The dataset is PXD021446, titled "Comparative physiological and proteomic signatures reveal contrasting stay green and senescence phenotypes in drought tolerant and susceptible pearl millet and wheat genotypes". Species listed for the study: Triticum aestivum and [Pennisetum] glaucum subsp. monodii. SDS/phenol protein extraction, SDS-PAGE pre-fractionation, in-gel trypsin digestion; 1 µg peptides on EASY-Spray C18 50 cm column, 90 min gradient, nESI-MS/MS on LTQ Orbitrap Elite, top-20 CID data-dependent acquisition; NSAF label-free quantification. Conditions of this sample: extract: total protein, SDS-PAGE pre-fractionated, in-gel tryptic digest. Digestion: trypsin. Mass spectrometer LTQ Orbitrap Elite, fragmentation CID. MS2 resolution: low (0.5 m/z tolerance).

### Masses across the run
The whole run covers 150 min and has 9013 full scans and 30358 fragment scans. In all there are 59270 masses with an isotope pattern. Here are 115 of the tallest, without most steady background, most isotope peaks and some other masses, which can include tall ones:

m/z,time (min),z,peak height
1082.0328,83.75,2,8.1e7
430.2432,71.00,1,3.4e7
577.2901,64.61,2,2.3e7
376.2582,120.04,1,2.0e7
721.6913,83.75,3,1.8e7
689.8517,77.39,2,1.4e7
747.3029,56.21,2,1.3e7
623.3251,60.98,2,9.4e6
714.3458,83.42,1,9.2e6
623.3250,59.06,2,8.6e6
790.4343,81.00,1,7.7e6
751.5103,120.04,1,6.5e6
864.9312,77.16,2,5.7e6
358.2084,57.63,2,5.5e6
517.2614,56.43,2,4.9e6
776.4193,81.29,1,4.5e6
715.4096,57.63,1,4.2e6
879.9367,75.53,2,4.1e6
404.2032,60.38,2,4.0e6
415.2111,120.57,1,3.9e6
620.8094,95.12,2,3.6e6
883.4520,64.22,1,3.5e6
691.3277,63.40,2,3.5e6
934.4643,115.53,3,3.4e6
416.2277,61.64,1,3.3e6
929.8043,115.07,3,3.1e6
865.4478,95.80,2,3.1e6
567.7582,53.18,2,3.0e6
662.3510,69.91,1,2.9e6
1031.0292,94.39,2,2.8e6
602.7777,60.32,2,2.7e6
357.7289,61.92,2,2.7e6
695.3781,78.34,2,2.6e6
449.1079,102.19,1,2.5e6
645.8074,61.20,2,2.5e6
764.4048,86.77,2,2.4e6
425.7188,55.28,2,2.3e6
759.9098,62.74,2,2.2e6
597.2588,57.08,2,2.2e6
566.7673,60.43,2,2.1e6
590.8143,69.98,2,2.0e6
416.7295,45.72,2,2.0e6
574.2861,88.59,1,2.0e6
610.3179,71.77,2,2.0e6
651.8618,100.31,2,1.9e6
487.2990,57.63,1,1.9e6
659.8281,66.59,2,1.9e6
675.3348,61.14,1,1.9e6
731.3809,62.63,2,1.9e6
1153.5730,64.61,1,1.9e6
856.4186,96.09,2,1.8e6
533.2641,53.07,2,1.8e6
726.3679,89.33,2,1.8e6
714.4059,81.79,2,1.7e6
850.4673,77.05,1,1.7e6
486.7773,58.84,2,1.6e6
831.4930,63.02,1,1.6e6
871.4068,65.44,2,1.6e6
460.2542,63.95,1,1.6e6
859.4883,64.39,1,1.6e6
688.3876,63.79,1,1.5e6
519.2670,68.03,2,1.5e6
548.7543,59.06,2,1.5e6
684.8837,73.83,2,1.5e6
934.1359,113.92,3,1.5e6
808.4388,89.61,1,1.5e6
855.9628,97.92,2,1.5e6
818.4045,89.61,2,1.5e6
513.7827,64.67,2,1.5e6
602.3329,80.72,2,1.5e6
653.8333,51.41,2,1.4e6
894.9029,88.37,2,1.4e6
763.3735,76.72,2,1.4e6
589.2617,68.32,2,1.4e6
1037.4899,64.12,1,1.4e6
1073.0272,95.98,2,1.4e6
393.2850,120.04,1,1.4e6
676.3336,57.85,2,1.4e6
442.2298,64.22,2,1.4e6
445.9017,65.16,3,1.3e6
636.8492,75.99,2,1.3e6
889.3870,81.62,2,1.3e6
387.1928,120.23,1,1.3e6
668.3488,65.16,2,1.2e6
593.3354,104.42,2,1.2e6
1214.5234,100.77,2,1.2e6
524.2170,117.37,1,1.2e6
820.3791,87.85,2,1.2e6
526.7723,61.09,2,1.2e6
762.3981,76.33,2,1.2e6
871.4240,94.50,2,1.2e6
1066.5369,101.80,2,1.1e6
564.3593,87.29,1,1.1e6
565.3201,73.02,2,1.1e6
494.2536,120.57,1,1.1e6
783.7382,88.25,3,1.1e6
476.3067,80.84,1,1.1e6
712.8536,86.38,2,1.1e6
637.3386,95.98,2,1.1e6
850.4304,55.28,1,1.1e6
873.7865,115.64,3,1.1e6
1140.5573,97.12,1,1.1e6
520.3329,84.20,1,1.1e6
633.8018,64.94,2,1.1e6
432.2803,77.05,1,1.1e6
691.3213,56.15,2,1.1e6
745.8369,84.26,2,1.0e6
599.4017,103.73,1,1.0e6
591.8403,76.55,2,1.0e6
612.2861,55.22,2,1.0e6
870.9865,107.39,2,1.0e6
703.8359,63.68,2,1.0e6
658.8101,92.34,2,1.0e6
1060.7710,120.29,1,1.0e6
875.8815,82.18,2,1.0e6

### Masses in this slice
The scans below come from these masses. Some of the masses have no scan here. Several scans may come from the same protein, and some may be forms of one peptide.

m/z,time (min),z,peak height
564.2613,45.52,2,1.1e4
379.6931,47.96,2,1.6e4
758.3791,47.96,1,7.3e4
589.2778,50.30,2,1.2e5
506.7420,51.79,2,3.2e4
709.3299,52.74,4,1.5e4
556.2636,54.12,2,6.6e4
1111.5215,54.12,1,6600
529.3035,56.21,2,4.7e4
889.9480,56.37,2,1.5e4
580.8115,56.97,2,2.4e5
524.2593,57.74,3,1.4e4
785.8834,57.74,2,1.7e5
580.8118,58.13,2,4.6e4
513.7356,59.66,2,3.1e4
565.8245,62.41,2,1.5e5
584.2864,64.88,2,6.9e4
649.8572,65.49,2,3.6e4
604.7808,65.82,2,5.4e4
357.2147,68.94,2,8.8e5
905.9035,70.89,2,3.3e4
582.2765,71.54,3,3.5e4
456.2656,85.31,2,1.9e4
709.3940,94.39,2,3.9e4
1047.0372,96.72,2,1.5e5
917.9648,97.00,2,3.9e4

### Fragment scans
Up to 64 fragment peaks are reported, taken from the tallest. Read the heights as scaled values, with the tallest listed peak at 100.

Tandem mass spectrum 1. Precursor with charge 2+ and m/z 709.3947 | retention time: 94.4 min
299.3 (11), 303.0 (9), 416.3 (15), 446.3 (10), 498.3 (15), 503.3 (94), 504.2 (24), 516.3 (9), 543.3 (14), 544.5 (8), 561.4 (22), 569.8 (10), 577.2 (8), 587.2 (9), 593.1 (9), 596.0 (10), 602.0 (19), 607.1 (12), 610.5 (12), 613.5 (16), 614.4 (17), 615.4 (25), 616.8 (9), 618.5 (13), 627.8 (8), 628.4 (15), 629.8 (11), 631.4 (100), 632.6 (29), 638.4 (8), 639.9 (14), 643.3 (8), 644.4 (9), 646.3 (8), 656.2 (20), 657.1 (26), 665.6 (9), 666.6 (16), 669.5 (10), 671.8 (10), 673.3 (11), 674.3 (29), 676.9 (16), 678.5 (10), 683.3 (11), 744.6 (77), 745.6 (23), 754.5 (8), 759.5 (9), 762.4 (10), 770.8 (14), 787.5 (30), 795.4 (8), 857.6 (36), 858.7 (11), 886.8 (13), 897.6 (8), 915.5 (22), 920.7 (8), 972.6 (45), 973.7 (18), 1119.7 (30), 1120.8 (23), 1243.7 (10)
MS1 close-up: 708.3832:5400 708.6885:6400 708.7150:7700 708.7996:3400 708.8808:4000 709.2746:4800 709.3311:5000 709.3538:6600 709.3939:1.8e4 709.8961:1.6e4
First choice: LGQFDLLQSLQR (very strong)
Fragment matches:
631.4	y5
503.3	y4
744.6	y6
972.6	y8
857.6	y7
1119.7	y9
787.5	b7
674.3	b6
504.2	y4 isotope
745.6	y6 isotope
1120.8	y9 isotope
915.5	b8
561.4	b5
973.7	y8 isotope
614.4	y5-NH3
416.3	y3
543.3	b5-H2O
299.3	b3
858.7	y7 isotope
446.3	b4
1243.7	b11
897.6	b8-H2O

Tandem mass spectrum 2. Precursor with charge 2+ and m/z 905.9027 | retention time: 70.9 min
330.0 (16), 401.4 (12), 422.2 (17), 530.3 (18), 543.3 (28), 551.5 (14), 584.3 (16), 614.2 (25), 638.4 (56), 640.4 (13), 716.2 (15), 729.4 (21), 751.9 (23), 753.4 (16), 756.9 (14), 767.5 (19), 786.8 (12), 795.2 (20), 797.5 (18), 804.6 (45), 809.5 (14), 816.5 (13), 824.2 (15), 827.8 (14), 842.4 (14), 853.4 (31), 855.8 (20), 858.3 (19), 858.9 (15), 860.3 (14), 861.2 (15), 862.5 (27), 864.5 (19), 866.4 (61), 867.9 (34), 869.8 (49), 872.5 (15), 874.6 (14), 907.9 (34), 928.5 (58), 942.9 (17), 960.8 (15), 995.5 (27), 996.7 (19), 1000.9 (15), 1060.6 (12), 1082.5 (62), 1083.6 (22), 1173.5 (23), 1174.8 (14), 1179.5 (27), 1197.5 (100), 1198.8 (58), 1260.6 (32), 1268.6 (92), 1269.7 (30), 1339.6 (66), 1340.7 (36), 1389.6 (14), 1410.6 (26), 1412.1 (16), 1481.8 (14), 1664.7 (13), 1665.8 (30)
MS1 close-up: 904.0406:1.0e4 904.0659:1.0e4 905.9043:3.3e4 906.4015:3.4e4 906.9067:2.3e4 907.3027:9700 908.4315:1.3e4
First choice: AEEAAAADSEDLSEFQK (very strong)
Fragment matches:
1197.5	y10
1268.6	y11
1339.6	y12
1082.5	y9
866.4	y7
638.4	y5
1340.7	y12 isotope
1260.6	b13
1269.7	y11 isotope
543.3	b6
995.5	y8
1179.5	y10-H2O
1410.6	y13
614.2	b7
1173.5	b12
1083.6	y9 isotope
729.4	b8
422.2	y3
330.0	b3
1389.6	b14
1481.8	y14
1664.7	b16

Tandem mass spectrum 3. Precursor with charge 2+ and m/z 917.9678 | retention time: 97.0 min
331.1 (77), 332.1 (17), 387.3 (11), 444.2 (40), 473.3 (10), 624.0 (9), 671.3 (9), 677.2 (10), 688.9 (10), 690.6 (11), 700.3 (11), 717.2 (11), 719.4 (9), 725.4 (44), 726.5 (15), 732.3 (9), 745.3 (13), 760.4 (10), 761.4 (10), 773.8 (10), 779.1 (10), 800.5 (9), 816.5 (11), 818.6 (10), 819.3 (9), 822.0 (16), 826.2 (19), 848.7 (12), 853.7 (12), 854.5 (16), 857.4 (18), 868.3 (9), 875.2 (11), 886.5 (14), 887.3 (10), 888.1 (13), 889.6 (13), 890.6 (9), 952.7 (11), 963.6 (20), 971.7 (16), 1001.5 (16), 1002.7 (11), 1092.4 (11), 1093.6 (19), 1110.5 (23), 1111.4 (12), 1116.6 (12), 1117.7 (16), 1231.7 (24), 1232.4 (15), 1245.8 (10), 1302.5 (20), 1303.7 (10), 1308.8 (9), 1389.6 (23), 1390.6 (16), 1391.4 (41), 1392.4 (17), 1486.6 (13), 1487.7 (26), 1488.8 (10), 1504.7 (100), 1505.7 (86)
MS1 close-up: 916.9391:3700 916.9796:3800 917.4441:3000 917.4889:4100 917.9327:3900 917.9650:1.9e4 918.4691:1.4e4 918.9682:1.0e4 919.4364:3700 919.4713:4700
First choice: ANFLSADDFEPALIPSK (very strong)
Fragment matches:
1504.7	b14
1505.7	b14 isotope
331.1	y3
725.4	y7
1391.4	b13
444.2	y4
1487.7	b14-NH3
1231.7	y11
1110.5	b10
1389.6	y13
1302.5	y12
1392.4	b13 isotope
1390.6	y13 isotope
1001.5	y9
854.5	y8
726.5	y7 isotope
1486.6	b14-H2O
1116.6	y10
1111.4	b10 isotope
1092.4	b10-H2O
1303.7	y12 isotope
1488.8	b14-NH3 isotope
719.4	b7

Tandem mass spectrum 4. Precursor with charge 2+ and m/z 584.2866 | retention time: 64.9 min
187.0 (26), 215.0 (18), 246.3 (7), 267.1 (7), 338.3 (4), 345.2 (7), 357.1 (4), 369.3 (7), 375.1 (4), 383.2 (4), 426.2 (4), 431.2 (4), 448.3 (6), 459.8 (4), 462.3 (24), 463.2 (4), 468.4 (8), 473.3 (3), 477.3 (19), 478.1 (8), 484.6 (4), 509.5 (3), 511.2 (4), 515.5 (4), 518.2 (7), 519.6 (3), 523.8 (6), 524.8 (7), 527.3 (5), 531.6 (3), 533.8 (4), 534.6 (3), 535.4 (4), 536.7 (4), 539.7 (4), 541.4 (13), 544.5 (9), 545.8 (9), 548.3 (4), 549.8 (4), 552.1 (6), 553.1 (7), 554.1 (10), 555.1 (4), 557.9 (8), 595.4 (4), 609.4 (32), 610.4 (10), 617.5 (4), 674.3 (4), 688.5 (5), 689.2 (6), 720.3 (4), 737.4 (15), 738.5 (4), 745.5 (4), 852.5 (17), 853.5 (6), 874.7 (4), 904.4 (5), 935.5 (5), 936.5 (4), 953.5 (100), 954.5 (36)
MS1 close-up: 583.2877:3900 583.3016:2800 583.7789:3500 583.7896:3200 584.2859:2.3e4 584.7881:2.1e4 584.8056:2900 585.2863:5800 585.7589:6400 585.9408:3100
First choice: TITDQFSEAR (very strong)
Fragment matches:
953.5	y8
954.5	y8 isotope
609.4	y5
187.0	a2
462.3	y4
477.3	y8++
215.0	b2
852.5	y7
737.4	y6
541.4	b5-H2O
610.4	y5 isotope
246.3	y2
853.5	y7 isotope
935.5	y8-H2O
688.5	b6-H2O
904.4	b8-H2O
463.2	y4 isotope
431.2	b4
375.1	y3
738.5	y6 isotope

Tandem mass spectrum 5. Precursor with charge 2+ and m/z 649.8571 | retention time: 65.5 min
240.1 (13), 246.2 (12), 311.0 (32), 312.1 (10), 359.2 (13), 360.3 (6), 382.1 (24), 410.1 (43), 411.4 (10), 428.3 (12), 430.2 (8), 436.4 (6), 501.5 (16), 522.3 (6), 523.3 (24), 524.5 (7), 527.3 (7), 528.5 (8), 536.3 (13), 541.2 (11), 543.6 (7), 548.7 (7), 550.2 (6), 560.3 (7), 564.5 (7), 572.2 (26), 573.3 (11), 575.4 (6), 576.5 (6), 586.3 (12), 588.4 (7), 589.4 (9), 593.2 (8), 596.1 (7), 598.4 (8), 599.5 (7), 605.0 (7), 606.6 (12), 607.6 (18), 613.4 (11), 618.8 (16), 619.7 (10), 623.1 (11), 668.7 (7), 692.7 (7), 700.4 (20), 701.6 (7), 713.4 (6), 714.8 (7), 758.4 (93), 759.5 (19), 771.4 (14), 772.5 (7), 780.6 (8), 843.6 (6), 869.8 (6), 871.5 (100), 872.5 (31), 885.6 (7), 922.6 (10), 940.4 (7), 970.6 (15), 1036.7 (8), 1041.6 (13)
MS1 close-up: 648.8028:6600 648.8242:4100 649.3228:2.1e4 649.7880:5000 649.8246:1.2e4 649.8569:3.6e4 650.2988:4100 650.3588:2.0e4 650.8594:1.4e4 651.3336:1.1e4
First choice: EQAVIQEAAIAR (very strong)
Fragment matches:
871.5	y8
758.4	y7
410.1	b4-H2O
872.5	y8 isotope
523.3	b5-H2O
759.5	y7 isotope
501.5	y5
970.6	y9
359.2	y3
1041.6	y10
240.1	b2-H2O
246.2	y2
428.3	b4
541.2	b5
430.2	y4
1036.7	b10-NH3
524.5	b5-H2O isotope
940.4	b9
436.4	y8++

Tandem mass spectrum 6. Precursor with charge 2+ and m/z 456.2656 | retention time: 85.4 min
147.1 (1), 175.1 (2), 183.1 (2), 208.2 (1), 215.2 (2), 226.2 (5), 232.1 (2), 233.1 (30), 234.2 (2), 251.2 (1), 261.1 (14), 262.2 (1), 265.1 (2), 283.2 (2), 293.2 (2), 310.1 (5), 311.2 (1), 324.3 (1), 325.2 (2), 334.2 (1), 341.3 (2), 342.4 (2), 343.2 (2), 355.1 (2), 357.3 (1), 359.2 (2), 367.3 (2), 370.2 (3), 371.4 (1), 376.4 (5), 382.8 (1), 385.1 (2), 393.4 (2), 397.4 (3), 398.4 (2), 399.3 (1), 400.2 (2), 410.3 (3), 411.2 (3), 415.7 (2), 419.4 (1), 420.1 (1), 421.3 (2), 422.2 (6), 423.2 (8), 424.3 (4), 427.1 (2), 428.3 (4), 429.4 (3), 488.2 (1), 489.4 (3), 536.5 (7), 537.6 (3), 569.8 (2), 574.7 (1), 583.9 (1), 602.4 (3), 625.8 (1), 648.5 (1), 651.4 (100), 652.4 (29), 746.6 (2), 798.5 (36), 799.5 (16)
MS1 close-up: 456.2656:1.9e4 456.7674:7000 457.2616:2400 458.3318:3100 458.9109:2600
First choice: IFDILYK (very strong)
Fragment matches:
651.4	y5
798.5	y6
233.1	a2
652.4	y5 isotope
799.5	y6 isotope
261.1	b2
423.2	y3
536.5	y4
310.1	y2
376.4	b3
537.6	y4 isotope
489.4	b4
602.4	b5

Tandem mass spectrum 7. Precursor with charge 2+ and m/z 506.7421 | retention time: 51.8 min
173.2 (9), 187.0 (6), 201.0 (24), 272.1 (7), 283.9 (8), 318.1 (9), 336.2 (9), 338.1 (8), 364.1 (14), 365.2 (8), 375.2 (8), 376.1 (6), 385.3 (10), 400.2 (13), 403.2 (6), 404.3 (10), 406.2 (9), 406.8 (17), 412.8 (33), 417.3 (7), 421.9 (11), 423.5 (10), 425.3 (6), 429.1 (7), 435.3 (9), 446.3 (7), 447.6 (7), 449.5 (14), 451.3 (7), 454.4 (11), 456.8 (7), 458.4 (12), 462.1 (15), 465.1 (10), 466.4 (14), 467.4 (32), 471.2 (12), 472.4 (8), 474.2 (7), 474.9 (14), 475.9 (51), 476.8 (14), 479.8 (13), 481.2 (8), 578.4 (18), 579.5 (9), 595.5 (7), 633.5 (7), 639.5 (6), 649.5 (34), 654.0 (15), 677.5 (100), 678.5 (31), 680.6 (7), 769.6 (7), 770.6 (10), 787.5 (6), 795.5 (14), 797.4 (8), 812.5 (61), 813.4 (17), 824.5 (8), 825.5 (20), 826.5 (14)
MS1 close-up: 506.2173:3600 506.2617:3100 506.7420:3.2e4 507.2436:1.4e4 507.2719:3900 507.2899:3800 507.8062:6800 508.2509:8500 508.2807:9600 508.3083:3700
First choice: AEYAEK(+43.01)MK (moderate); alternatively AEYAEKMK(+43.01) (very weak)
Fragment matches (first sequence):
812.5	y6
649.5	y5
201.0	b2
578.4	y4
406.8	y6++
813.4	y6 isotope
795.5	y6-NH3
449.5	y3
364.1	b3
173.2	a2
435.3	b4
579.5	y4 isotope
336.2	a3
417.3	b4-H2O

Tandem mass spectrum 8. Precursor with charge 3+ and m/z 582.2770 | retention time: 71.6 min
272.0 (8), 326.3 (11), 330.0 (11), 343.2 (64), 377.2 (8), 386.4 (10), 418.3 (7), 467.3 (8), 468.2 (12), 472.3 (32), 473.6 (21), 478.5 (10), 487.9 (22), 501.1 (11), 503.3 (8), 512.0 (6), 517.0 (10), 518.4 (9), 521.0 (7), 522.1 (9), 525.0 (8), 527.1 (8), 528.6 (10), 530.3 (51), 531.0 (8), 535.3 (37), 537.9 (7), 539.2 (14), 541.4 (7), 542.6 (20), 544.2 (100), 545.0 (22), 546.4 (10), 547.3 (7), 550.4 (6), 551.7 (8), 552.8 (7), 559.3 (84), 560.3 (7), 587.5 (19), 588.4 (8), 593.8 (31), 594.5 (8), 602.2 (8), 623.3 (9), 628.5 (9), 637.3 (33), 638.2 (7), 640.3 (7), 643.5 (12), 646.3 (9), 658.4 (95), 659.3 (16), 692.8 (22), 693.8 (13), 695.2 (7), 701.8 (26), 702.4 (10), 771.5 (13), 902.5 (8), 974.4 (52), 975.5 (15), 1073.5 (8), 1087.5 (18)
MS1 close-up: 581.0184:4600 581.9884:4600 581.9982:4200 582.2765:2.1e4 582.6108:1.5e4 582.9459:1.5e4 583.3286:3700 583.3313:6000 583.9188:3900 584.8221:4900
First choice: SDGHEDYGLLVSEPAR (strong)
Fragment matches:
544.2	b10++
658.4	y6
559.3	y5
343.2	y3
974.4	b9
535.3	b10-H2O++
637.3	b12++
472.3	y4
593.8	b11++
701.8	b13++
487.9	b9++
692.8	b13-H2O++
1087.5	b10
659.3	y6 isotope
975.5	b9 isotope
771.5	y7
386.4	y7++
623.3	b6-H2O
628.5	b12-H2O++
560.3	y5 isotope
640.3	y6-H2O
541.4	y5-H2O

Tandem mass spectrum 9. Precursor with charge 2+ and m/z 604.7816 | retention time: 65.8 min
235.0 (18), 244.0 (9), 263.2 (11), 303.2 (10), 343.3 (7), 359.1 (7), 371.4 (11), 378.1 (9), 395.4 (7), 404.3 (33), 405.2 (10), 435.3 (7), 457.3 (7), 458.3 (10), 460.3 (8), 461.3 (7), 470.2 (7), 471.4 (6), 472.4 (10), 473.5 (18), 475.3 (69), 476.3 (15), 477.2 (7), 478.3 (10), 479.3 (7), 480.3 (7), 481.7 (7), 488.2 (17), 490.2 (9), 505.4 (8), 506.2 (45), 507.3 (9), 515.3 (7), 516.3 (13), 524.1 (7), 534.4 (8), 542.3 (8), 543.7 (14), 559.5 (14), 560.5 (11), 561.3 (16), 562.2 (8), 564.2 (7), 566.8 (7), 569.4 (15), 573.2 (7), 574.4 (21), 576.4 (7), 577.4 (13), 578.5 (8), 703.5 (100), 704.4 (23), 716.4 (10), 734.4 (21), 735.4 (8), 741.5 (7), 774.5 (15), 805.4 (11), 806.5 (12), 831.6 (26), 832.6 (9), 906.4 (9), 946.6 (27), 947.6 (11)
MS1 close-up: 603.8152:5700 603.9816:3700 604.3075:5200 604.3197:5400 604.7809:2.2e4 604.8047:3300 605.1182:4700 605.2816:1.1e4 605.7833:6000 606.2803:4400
First choice: DFDGAVEATQR (very strong)
Fragment matches:
703.5	y6
475.3	y4
506.2	b5
404.3	y3
946.6	y9
831.6	y8
704.4	y6 isotope
734.4	b7
488.2	b5-H2O
476.3	y4 isotope
774.5	y7
947.6	y9 isotope
805.4	b8
263.2	b2
405.2	y3 isotope
303.2	y2
458.3	y4-NH3
716.4	b7-H2O
478.3	a5
507.3	b5 isotope
906.4	b9
832.6	y8 isotope
378.1	b3
735.4	b7 isotope
435.3	b4
343.3	y6-H2O++
457.3	y4-H2O

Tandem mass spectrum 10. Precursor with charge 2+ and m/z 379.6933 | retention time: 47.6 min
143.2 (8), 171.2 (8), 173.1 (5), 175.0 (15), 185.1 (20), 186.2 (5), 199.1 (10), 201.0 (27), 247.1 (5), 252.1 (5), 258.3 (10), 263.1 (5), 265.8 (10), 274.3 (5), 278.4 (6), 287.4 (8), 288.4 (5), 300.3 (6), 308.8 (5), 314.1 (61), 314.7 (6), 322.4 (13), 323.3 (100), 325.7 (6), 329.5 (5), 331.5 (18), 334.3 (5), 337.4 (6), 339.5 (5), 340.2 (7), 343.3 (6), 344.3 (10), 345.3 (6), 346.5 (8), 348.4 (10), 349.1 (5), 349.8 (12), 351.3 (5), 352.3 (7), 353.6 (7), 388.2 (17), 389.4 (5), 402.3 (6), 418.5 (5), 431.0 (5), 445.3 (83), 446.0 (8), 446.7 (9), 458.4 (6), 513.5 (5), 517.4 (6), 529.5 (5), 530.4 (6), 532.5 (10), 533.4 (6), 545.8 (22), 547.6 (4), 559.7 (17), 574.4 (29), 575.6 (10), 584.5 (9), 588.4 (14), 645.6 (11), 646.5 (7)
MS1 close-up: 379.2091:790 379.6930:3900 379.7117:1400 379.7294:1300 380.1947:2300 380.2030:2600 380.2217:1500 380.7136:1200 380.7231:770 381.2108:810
First choice: (+42.01)-AAEGGGVR (very strong)
Fragment matches:
323.3	y7++
445.3	y5
314.1	b3
574.4	y6
185.1	b2
331.5	y3
388.2	y4
175.0	y1
645.6	y7
575.6	y6 isotope
584.5	b7
274.3	y2

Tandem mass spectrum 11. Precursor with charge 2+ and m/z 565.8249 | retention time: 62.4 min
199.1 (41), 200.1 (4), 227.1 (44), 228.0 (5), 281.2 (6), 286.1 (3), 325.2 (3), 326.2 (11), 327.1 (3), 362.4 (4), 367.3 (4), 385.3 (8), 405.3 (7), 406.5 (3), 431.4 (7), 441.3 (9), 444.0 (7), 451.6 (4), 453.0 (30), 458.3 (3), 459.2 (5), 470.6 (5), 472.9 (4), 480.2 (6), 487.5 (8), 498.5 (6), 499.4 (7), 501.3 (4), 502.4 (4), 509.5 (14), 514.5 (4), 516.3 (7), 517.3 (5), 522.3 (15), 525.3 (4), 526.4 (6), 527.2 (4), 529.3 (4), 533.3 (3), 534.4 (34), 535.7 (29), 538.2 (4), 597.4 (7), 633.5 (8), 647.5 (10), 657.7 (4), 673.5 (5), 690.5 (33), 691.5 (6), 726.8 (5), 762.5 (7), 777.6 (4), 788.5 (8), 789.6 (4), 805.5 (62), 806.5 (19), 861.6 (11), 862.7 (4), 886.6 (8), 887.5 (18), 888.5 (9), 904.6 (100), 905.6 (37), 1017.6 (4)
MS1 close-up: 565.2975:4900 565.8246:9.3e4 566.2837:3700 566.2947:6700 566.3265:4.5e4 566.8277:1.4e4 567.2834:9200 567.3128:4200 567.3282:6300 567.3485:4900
First choice: ILVDGVEK(+43.01)SK (moderate); alternatively ILVDGVEKSK(+43.01) (very weak)
Fragment matches (first sequence):
904.6	y8
805.5	y7
227.1	b2
199.1	a2
905.6	y8 isotope
534.4	y4
690.5	y6
453.0	y8++
806.5	y7 isotope
887.5	y8-NH3
509.5	y9++
326.2	b3
441.3	b4
888.5	y8-NH3 isotope
788.5	y7-NH3
633.5	y5
886.6	y8-H2O
516.3	y4-H2O
405.3	y3
597.4	b6
498.5	b5
691.5	y6 isotope
673.5	y6-NH3
1017.6	y9
789.6	y7-NH3 isotope

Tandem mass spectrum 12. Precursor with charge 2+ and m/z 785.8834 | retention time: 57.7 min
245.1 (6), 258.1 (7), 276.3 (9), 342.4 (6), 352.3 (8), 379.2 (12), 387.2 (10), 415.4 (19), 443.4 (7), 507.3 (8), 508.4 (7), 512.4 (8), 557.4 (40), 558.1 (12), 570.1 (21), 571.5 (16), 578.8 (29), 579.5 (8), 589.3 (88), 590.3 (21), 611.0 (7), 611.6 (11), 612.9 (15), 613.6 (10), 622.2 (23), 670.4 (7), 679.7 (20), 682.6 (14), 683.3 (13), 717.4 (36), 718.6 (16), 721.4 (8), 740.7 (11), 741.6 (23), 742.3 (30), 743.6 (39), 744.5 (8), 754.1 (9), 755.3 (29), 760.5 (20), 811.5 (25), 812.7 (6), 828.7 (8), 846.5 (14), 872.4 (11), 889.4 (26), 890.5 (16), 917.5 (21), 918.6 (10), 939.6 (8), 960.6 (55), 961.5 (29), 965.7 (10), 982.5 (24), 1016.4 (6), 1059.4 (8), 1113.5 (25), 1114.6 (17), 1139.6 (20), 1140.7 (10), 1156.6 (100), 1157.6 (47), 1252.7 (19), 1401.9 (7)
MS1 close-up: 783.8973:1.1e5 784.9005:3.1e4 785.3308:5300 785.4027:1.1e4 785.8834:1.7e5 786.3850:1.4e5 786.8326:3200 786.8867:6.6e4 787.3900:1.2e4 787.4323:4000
First choice: VADEPVAEK(+43.01)PTDEK (strong)
Fragment matches:
1156.6	y10
589.3	y5
960.6	y8
1157.6	y10 isotope
961.5	y8 isotope
578.8	y10++
889.4	y7
811.5	b8
982.5	b9
590.3	y5 isotope
1139.6	y10-NH3
760.5	y6
415.4	b4
890.5	y7 isotope
682.6	b7
872.4	y7-NH3
611.6	b6
387.2	a4
1140.7	y10-NH3 isotope
276.3	y2
512.4	b5
1059.4	y9
812.7	b8 isotope

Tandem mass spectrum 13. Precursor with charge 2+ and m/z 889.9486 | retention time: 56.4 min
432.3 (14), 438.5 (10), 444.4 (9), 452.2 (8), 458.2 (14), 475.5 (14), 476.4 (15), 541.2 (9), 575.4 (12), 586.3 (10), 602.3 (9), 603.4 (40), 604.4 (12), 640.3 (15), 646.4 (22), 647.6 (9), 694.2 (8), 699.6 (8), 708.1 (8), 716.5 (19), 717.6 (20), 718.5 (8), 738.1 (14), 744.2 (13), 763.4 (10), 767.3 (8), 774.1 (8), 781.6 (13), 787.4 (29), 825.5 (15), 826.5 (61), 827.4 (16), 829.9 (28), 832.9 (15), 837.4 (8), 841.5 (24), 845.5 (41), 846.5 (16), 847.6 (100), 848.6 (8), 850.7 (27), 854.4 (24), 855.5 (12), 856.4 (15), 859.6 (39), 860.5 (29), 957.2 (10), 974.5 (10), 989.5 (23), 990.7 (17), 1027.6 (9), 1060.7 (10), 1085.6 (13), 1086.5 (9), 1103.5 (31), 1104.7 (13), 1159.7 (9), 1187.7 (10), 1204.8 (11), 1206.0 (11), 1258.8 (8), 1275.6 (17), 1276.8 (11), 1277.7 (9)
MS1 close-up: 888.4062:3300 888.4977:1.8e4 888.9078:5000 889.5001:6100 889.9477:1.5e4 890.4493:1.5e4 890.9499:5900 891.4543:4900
First choice: VTSSEATNTTALQK(+43.01)ER (strong)
Fragment matches:
603.4	y4
1103.5	y9
787.4	y6
989.5	y8
716.5	y5
1275.6	y11
458.2	y3-NH3
1104.7	y9 isotope
604.4	y4 isotope
974.5	b10-H2O

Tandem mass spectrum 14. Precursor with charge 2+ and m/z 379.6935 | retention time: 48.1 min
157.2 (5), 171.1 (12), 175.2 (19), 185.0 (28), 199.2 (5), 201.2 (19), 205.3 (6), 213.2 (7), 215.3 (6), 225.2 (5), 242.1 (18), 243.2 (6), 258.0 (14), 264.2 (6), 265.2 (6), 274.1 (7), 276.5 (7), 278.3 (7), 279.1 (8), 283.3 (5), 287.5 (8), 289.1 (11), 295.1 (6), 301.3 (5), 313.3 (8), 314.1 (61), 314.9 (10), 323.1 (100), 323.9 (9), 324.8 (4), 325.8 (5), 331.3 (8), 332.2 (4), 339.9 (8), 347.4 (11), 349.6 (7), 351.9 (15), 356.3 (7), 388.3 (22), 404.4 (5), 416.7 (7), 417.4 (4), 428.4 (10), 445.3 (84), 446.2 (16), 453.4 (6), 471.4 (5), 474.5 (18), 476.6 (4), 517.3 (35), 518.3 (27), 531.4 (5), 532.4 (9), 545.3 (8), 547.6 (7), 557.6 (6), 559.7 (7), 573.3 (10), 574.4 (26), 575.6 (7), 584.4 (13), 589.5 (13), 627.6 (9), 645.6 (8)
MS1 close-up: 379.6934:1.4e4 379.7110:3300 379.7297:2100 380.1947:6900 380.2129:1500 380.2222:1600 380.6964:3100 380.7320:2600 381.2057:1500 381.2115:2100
The same precursor as scan 10. The peaks in common include scan 10's b3, b7, y1, y3, y4, y5, y6 and y7++.
First choice: (+42.01)-AAEGGGVR (very strong)
Fragment matches:
323.1	y7++
445.3	y5
314.1	b3
574.4	y6
388.3	y4
175.2	y1
446.2	y5 isotope
584.4	b7
331.3	y3
313.3	y3-H2O
575.6	y6 isotope

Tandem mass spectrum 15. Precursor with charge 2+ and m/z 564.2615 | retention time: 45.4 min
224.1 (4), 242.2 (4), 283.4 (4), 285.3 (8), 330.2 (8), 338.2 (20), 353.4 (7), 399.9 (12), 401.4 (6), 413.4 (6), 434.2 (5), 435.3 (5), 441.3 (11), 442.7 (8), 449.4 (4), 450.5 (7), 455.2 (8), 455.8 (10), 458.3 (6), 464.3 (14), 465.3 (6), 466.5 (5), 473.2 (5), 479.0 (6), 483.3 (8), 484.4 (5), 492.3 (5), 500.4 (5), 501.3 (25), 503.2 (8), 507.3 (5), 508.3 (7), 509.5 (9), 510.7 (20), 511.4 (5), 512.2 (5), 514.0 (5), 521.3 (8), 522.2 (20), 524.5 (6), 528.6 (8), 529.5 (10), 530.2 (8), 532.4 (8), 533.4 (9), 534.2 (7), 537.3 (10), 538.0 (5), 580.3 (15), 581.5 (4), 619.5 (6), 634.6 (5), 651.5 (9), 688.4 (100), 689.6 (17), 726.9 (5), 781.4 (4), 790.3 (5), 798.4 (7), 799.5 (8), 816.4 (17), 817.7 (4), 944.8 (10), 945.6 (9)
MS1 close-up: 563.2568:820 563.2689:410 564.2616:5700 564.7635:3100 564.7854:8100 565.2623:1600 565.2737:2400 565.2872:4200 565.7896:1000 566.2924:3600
First choice: AEEM(+15.99)AAK(+43.01)YR (strong)
Fragment matches:
338.2	y2
580.3	y4
464.3	y7++
399.9	y6++
651.5	y5
509.5	y3
330.2	b3
530.2	b5-H2O
798.4	y6
492.3	y3-NH3
790.3	b7
581.5	y4 isotope
781.4	y6-NH3

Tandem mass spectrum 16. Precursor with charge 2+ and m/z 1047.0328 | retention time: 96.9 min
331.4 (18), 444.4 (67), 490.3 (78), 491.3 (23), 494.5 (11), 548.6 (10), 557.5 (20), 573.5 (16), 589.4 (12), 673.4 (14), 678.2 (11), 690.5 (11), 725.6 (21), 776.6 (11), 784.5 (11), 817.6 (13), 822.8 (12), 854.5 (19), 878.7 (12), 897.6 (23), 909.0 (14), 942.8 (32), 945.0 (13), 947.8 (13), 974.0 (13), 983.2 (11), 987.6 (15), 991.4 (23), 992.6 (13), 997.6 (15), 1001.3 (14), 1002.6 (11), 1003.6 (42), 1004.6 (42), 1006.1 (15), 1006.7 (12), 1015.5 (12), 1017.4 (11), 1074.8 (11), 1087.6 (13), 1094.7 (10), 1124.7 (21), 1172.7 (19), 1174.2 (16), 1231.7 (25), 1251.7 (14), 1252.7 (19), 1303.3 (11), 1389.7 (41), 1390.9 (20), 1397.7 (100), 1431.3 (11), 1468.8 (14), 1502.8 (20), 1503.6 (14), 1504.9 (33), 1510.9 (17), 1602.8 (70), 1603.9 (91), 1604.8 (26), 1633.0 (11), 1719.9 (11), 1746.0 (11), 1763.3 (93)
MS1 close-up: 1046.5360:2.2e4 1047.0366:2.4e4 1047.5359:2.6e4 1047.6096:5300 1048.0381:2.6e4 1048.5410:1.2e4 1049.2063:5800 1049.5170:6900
Compared with scan 3, the neutral mass is about 258.13 Da heavier. The peaks in common include scan 3's y3, y7, y8, y11 and y13.
First choice: SK(+43.01)ANFLSADDFEPALIPSK (moderate); alternatively (+43.01)-SKANFLSADDFEPALIPSK (very weak)
Fragment matches (first sequence):
444.4	y4 or b4
1003.6	y18++
1389.7	y13
1231.7	y11
725.6	y7
1502.8	y14
1390.9	y13 isotope
557.5	y5
854.5	y8
331.4	y3
573.5	b5-H2O
1503.6	y14 isotope
1746.0	y16-H2O or b16-NH3
1633.0	y15-NH3 or b15-NH3

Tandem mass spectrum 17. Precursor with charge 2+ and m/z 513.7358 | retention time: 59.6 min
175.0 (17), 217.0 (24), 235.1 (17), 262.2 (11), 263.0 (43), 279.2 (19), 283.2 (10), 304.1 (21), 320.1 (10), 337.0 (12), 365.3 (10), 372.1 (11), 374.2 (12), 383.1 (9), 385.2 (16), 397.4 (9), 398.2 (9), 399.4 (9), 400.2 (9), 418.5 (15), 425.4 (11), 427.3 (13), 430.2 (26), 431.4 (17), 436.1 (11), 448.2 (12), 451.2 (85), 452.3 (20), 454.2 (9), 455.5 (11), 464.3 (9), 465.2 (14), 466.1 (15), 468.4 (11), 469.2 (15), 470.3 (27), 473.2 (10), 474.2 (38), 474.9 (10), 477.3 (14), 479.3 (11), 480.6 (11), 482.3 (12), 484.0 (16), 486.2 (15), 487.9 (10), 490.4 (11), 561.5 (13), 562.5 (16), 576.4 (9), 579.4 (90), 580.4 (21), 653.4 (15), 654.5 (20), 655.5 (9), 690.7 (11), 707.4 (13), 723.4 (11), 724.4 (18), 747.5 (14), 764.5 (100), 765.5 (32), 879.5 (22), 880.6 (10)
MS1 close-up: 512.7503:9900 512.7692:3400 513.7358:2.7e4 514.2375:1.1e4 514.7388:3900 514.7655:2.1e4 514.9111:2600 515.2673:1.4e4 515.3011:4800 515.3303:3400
First choice: FDGQQFER (very strong)
Fragment matches:
764.5	y6
579.4	y4
451.2	y3
263.0	b2
765.5	y6 isotope
430.2	b4-H2O
879.5	y7
580.4	y4 isotope
304.1	y2
452.3	y3 isotope
235.1	a2
175.0	y1
707.4	y5
448.2	b4
723.4	b6
880.6	y7 isotope
320.1	b3
576.4	b5

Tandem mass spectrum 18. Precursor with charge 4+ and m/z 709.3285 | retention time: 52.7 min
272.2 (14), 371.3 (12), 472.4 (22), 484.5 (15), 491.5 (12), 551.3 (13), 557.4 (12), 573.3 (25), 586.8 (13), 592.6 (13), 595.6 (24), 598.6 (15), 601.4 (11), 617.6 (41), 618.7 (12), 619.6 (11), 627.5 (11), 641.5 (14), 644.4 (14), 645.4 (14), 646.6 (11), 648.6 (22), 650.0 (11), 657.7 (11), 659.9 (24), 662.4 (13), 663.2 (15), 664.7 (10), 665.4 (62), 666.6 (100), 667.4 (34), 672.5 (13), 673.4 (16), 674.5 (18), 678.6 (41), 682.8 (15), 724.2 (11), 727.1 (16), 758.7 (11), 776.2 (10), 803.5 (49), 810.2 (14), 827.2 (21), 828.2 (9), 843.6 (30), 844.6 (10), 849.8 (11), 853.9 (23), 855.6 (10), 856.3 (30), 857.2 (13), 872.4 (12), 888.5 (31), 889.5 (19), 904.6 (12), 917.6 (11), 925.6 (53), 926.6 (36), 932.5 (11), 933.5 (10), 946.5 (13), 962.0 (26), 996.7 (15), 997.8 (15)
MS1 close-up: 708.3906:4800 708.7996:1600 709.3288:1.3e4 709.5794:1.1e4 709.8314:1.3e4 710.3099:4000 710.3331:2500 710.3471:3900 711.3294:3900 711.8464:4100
First choice: K(+43.01)PSATEADAAGSSGDKEEKEDDTTVPR (moderate); alternatively (+43.01)-KPSATEADAAGSSGDKEEKEDDTTVPR (very weak)
Fragment matches (first sequence):
925.6	y17++
803.5	y7
617.6	y17+++
856.3	y25+++
843.6	b8
573.3	y5
472.4	y4
996.7	y19++
272.2	y2
810.2	y14++
371.3	y3
932.5	y8
844.6	b8 isotope

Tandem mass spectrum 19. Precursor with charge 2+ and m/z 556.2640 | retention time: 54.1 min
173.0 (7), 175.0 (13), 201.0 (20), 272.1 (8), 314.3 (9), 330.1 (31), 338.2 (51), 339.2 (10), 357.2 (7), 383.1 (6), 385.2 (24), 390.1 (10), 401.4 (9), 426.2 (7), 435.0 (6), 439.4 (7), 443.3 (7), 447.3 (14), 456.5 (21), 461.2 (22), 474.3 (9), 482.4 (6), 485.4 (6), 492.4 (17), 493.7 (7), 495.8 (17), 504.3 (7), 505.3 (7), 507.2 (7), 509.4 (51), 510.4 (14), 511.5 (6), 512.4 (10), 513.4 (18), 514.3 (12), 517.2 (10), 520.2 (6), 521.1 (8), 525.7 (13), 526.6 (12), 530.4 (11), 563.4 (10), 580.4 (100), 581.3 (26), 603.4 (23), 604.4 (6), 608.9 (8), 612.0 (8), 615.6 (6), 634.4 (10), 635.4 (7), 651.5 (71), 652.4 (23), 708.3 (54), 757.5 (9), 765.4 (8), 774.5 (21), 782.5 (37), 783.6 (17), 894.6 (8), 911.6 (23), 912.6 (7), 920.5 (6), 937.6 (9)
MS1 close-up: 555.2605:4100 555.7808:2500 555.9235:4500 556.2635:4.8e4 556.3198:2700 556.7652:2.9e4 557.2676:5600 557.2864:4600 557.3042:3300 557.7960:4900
Relative to scan 15, the neutral mass is about 15.99 Da lighter. Recurring here: that scan's b3, y2, y3, y4 and y5. Shifted by that mass, divided by the ion's charge: scan 15's b7 to 774.5, y6 to 782.5, y7++ to 456.5.
First choice: AEEMAAK(+43.01)YR (strong)
Fragment matches:
580.4	y4
651.5	y5
509.4	y3
338.2	y2
782.5	y6
330.1	b3
581.3	y4 isotope
652.4	y5 isotope
603.4	b6
911.6	y7
461.2	b4
456.5	y7++
774.5	b7
201.0	b2
783.6	y6 isotope
492.4	y3-NH3
510.4	y3 isotope
175.0	y1
563.4	y4-NH3
634.4	y5-NH3
757.5	b7-NH3
937.6	b8
765.4	y6-NH3
521.1	y8++
504.3	a5
912.6	y7 isotope
173.0	a2
443.3	b4-H2O
920.5	b8-NH3
604.4	b6 isotope

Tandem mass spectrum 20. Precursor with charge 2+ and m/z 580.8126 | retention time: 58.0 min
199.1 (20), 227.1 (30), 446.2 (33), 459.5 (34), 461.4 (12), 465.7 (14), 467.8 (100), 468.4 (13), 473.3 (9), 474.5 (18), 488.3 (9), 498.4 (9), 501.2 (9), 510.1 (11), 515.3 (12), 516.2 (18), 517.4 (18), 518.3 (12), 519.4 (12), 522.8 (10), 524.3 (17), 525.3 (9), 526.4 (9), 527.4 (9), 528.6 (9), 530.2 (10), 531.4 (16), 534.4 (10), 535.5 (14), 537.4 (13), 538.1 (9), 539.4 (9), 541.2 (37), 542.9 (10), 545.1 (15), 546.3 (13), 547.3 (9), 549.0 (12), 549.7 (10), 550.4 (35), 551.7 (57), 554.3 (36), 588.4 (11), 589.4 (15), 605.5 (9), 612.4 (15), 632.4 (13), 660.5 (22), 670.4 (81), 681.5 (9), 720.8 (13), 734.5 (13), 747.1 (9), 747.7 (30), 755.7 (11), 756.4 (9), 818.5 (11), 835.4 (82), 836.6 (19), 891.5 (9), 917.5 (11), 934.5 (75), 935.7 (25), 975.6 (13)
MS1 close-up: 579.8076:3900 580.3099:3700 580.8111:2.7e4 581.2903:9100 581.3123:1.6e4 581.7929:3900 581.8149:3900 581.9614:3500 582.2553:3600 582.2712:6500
First choice: ILVDGEEK(+43.01)SK (weak); alternatively ILVDGEEKSK(+43.01) (weak)
Fragment matches (first sequence):
467.8	y8++
835.4	y7
934.5	y8
227.1	b2
935.7	y8 isotope
199.1	a2
836.6	y7 isotope
524.3	y9++
917.5	y8-NH3
534.4	y4
498.4	b5
756.4	b7

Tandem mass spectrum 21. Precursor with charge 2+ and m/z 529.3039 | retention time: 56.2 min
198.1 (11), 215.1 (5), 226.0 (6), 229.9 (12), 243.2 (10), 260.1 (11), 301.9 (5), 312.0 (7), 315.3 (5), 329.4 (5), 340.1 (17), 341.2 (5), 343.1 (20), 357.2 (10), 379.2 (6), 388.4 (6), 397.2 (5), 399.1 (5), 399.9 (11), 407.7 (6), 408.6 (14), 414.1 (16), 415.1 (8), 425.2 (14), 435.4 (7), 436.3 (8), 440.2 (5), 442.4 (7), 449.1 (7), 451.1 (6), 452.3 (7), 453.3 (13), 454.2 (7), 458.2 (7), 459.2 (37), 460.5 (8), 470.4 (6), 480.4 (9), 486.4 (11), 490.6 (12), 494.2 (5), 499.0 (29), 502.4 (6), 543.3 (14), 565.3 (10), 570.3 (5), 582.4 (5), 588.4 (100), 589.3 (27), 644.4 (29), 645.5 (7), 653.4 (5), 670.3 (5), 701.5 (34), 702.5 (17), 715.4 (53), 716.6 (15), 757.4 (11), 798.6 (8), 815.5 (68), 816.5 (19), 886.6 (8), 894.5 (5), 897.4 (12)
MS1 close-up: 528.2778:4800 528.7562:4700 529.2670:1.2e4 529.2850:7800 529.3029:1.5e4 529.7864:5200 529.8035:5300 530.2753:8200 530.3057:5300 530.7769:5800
First choice: K(+43.01)ANIEAQLK (strong)
Fragment matches:
588.4	y5
815.5	y7
459.2	y4
701.5	y6
589.3	y5 isotope
816.5	y7 isotope
340.1	b3-NH3
702.5	y6 isotope
453.3	b4-NH3
260.1	y2
357.2	b3
243.2	b2
886.6	y8
452.3	b4-H2O
470.4	b4
388.4	y3
894.5	b8-NH3
582.4	b5-NH3
653.4	b6-NH3
670.3	b6
215.1	a2
570.3	y5-H2O

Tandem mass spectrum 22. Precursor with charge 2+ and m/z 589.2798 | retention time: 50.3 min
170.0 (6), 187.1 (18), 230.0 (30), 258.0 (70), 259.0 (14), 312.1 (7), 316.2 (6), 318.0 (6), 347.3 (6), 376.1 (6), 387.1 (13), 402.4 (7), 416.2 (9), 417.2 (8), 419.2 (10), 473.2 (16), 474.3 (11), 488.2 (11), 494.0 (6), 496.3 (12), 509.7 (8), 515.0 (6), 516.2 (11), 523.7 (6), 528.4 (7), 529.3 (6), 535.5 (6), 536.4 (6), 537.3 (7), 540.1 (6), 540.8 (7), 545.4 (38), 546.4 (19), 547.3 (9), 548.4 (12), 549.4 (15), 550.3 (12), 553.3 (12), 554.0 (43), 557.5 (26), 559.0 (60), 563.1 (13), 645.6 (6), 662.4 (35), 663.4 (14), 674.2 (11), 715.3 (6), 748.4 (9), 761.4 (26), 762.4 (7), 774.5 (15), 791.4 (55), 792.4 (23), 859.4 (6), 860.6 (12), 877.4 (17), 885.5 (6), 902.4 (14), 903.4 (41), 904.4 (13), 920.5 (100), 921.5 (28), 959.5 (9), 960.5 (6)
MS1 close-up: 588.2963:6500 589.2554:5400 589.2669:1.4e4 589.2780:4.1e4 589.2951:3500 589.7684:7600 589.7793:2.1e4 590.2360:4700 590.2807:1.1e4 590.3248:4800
First choice: AWEENEK(+43.01)TK (moderate); alternatively AWEENEKTK(+43.01) (very weak)
Fragment matches (first sequence):
920.5	y7
258.0	b2
791.4	y6
554.0	y8++
903.4	y7-NH3
662.4	y5
921.5	y7 isotope
792.4	y6 isotope
902.4	y7-H2O or a7
663.4	y5 isotope
904.4	y7-NH3 isotope
387.1	b3
548.4	y4
516.2	b4
419.2	y3

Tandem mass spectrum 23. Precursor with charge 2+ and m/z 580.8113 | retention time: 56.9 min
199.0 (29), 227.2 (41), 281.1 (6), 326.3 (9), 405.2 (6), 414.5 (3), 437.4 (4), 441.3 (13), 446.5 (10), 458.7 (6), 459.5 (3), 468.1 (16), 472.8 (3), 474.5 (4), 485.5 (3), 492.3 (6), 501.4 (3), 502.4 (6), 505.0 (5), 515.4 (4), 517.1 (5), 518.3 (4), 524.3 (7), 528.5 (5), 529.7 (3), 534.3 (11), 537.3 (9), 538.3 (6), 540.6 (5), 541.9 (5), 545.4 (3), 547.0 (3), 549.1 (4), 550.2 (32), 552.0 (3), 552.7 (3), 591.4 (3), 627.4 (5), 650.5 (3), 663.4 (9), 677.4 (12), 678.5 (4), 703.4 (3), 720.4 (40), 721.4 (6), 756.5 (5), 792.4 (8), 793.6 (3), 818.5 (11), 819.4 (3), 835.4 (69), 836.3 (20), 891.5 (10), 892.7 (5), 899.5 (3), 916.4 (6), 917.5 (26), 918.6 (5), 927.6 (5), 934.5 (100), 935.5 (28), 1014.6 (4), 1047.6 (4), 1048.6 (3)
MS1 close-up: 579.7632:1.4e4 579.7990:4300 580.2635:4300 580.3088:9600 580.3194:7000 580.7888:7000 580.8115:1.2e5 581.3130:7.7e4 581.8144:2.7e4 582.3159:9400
First choice: ILVDGEEK(+43.01)SK (strong)
Fragment matches:
934.5	y8
835.4	y7
227.2	b2
720.4	y6
935.5	y8 isotope
917.5	y8-NH3
836.3	y7 isotope
468.1	y8++
441.3	b4
534.3	y4
326.3	b3
663.4	y5
524.3	y9++
721.4	y6 isotope
916.4	y8-H2O
405.2	y3
927.6	b8
756.5	b7
918.6	y8-NH3 isotope
627.4	b6
1047.6	y9
1014.6	b9
703.4	y6-NH3
1048.6	y9 isotope
899.5	a8

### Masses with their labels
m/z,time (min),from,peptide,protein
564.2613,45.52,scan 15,AEEM(+15.99)AAK(+43.01)YR,Remorin C-terminal domain-containing protein (A0A9R1JH54)
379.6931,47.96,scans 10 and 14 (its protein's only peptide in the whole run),(+42.01)-AAEGGGVR,Small ribosomal subunit protein uS2 (A0A9R1JER0) (rests on one peptide)
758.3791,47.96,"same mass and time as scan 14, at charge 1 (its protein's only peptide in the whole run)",(+42.01)-AAEGGGVR,Small ribosomal subunit protein uS2 (A0A9R1JER0) (rests on one peptide)
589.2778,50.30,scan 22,AWEENEK(+43.01)TK (site uncertain),Remorin C-terminal domain-containing protein (A0A9R1JH54)
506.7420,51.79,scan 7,AEYAEK(+43.01)MK (site uncertain),Remorin C-terminal domain-containing protein (A0A9R1JH54)
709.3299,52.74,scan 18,K(+43.01)PSATEADAAGSSGDKEEKEDDTTVPR (site uncertain),Calnexin (A0A9R1LGM0)
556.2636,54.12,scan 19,AEEMAAK(+43.01)YR,Remorin C-terminal domain-containing protein (A0A9R1JH54)
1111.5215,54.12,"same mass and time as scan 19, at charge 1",AEEMAAK(+43.01)YR,Remorin C-terminal domain-containing protein (A0A9R1JH54)
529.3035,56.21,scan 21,K(+43.01)ANIEAQLK,Remorin C-terminal domain-containing protein (A0A9R1JH54)
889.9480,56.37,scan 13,VTSSEATNTTALQK(+43.01)ER,GYF domain-containing protein (A0A3B6FZ91)
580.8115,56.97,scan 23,ILVDGEEK(+43.01)SK,Calnexin (A0A9R1LGM0)
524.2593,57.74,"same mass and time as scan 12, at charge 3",VADEPVAEK(+43.01)PTDEK,Remorin C-terminal domain-containing protein (A0A9R1JH54)
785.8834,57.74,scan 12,VADEPVAEK(+43.01)PTDEK,Remorin C-terminal domain-containing protein (A0A9R1JH54)
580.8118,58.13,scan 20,ILVDGEEK(+43.01)SK (site uncertain),Calnexin (A0A9R1LGM0)
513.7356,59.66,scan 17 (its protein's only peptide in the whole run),FDGQQFER,Late embryogenesis abundant protein LEA-2 subgroup domain-containing protein (A0A9R1LAK0) (rests on one peptide)
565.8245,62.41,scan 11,ILVDGVEK(+43.01)SK (site uncertain),a variant or close relative of Calnexin (A0A9R1LGM0)
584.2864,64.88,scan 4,TITDQFSEAR,Protein kinase domain-containing protein (A0A9R1KBK7)
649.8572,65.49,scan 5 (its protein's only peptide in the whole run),EQAVIQEAAIAR,PH domain-containing protein (A0A3B6IKK4) (rests on one peptide)
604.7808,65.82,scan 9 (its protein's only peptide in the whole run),DFDGAVEATQR,J domain-containing protein (A0A9R1NBT7) (rests on one peptide)
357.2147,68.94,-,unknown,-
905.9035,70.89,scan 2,AEEAAAADSEDLSEFQK,Calnexin (A0A9R1LGM0)
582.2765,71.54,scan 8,SDGHEDYGLLVSEPAR,Calnexin (A0A9R1LGM0)
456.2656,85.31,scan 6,IFDILYK,a variant or close relative of Calnexin (A0A9R1LGM0)
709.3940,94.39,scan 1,LGQFDLLQSLQR,GYF domain-containing protein (A0A3B6FZ91)
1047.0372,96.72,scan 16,SK(+43.01)ANFLSADDFEPALIPSK (uncertain),"Calnexin (A0A9R1LGM0), if the peptide is right"
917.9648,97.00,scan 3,ANFLSADDFEPALIPSK,Calnexin (A0A9R1LGM0)

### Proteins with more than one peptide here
- Scans 1 and 13: 2 peptides of GYF domain-containing protein (LOC123080342, A0A3B6FZ91, Triticum aestivum). These scans cover residues 360-375 and 1065-1076 of its 1545 residues.
- Scans 2, 3, 6, 8, 11, 18, 20 and 23: 7 peptides of Calnexin (CFC21_091619, A0A9R1LGM0, Triticum aestivum) or of its close relatives. Scan 16 may belong here too.
- Scans 7, 12, 15, 19, 21 and 22: 5 peptides of Remorin C-terminal domain-containing protein (CAMPLR22A2D_LOCUS3692, A0A9R1JH54, Triticum aestivum). These scans cover residues 69-82, 109-117, 137-145, 156-163 and 191-199 of its 214 residues.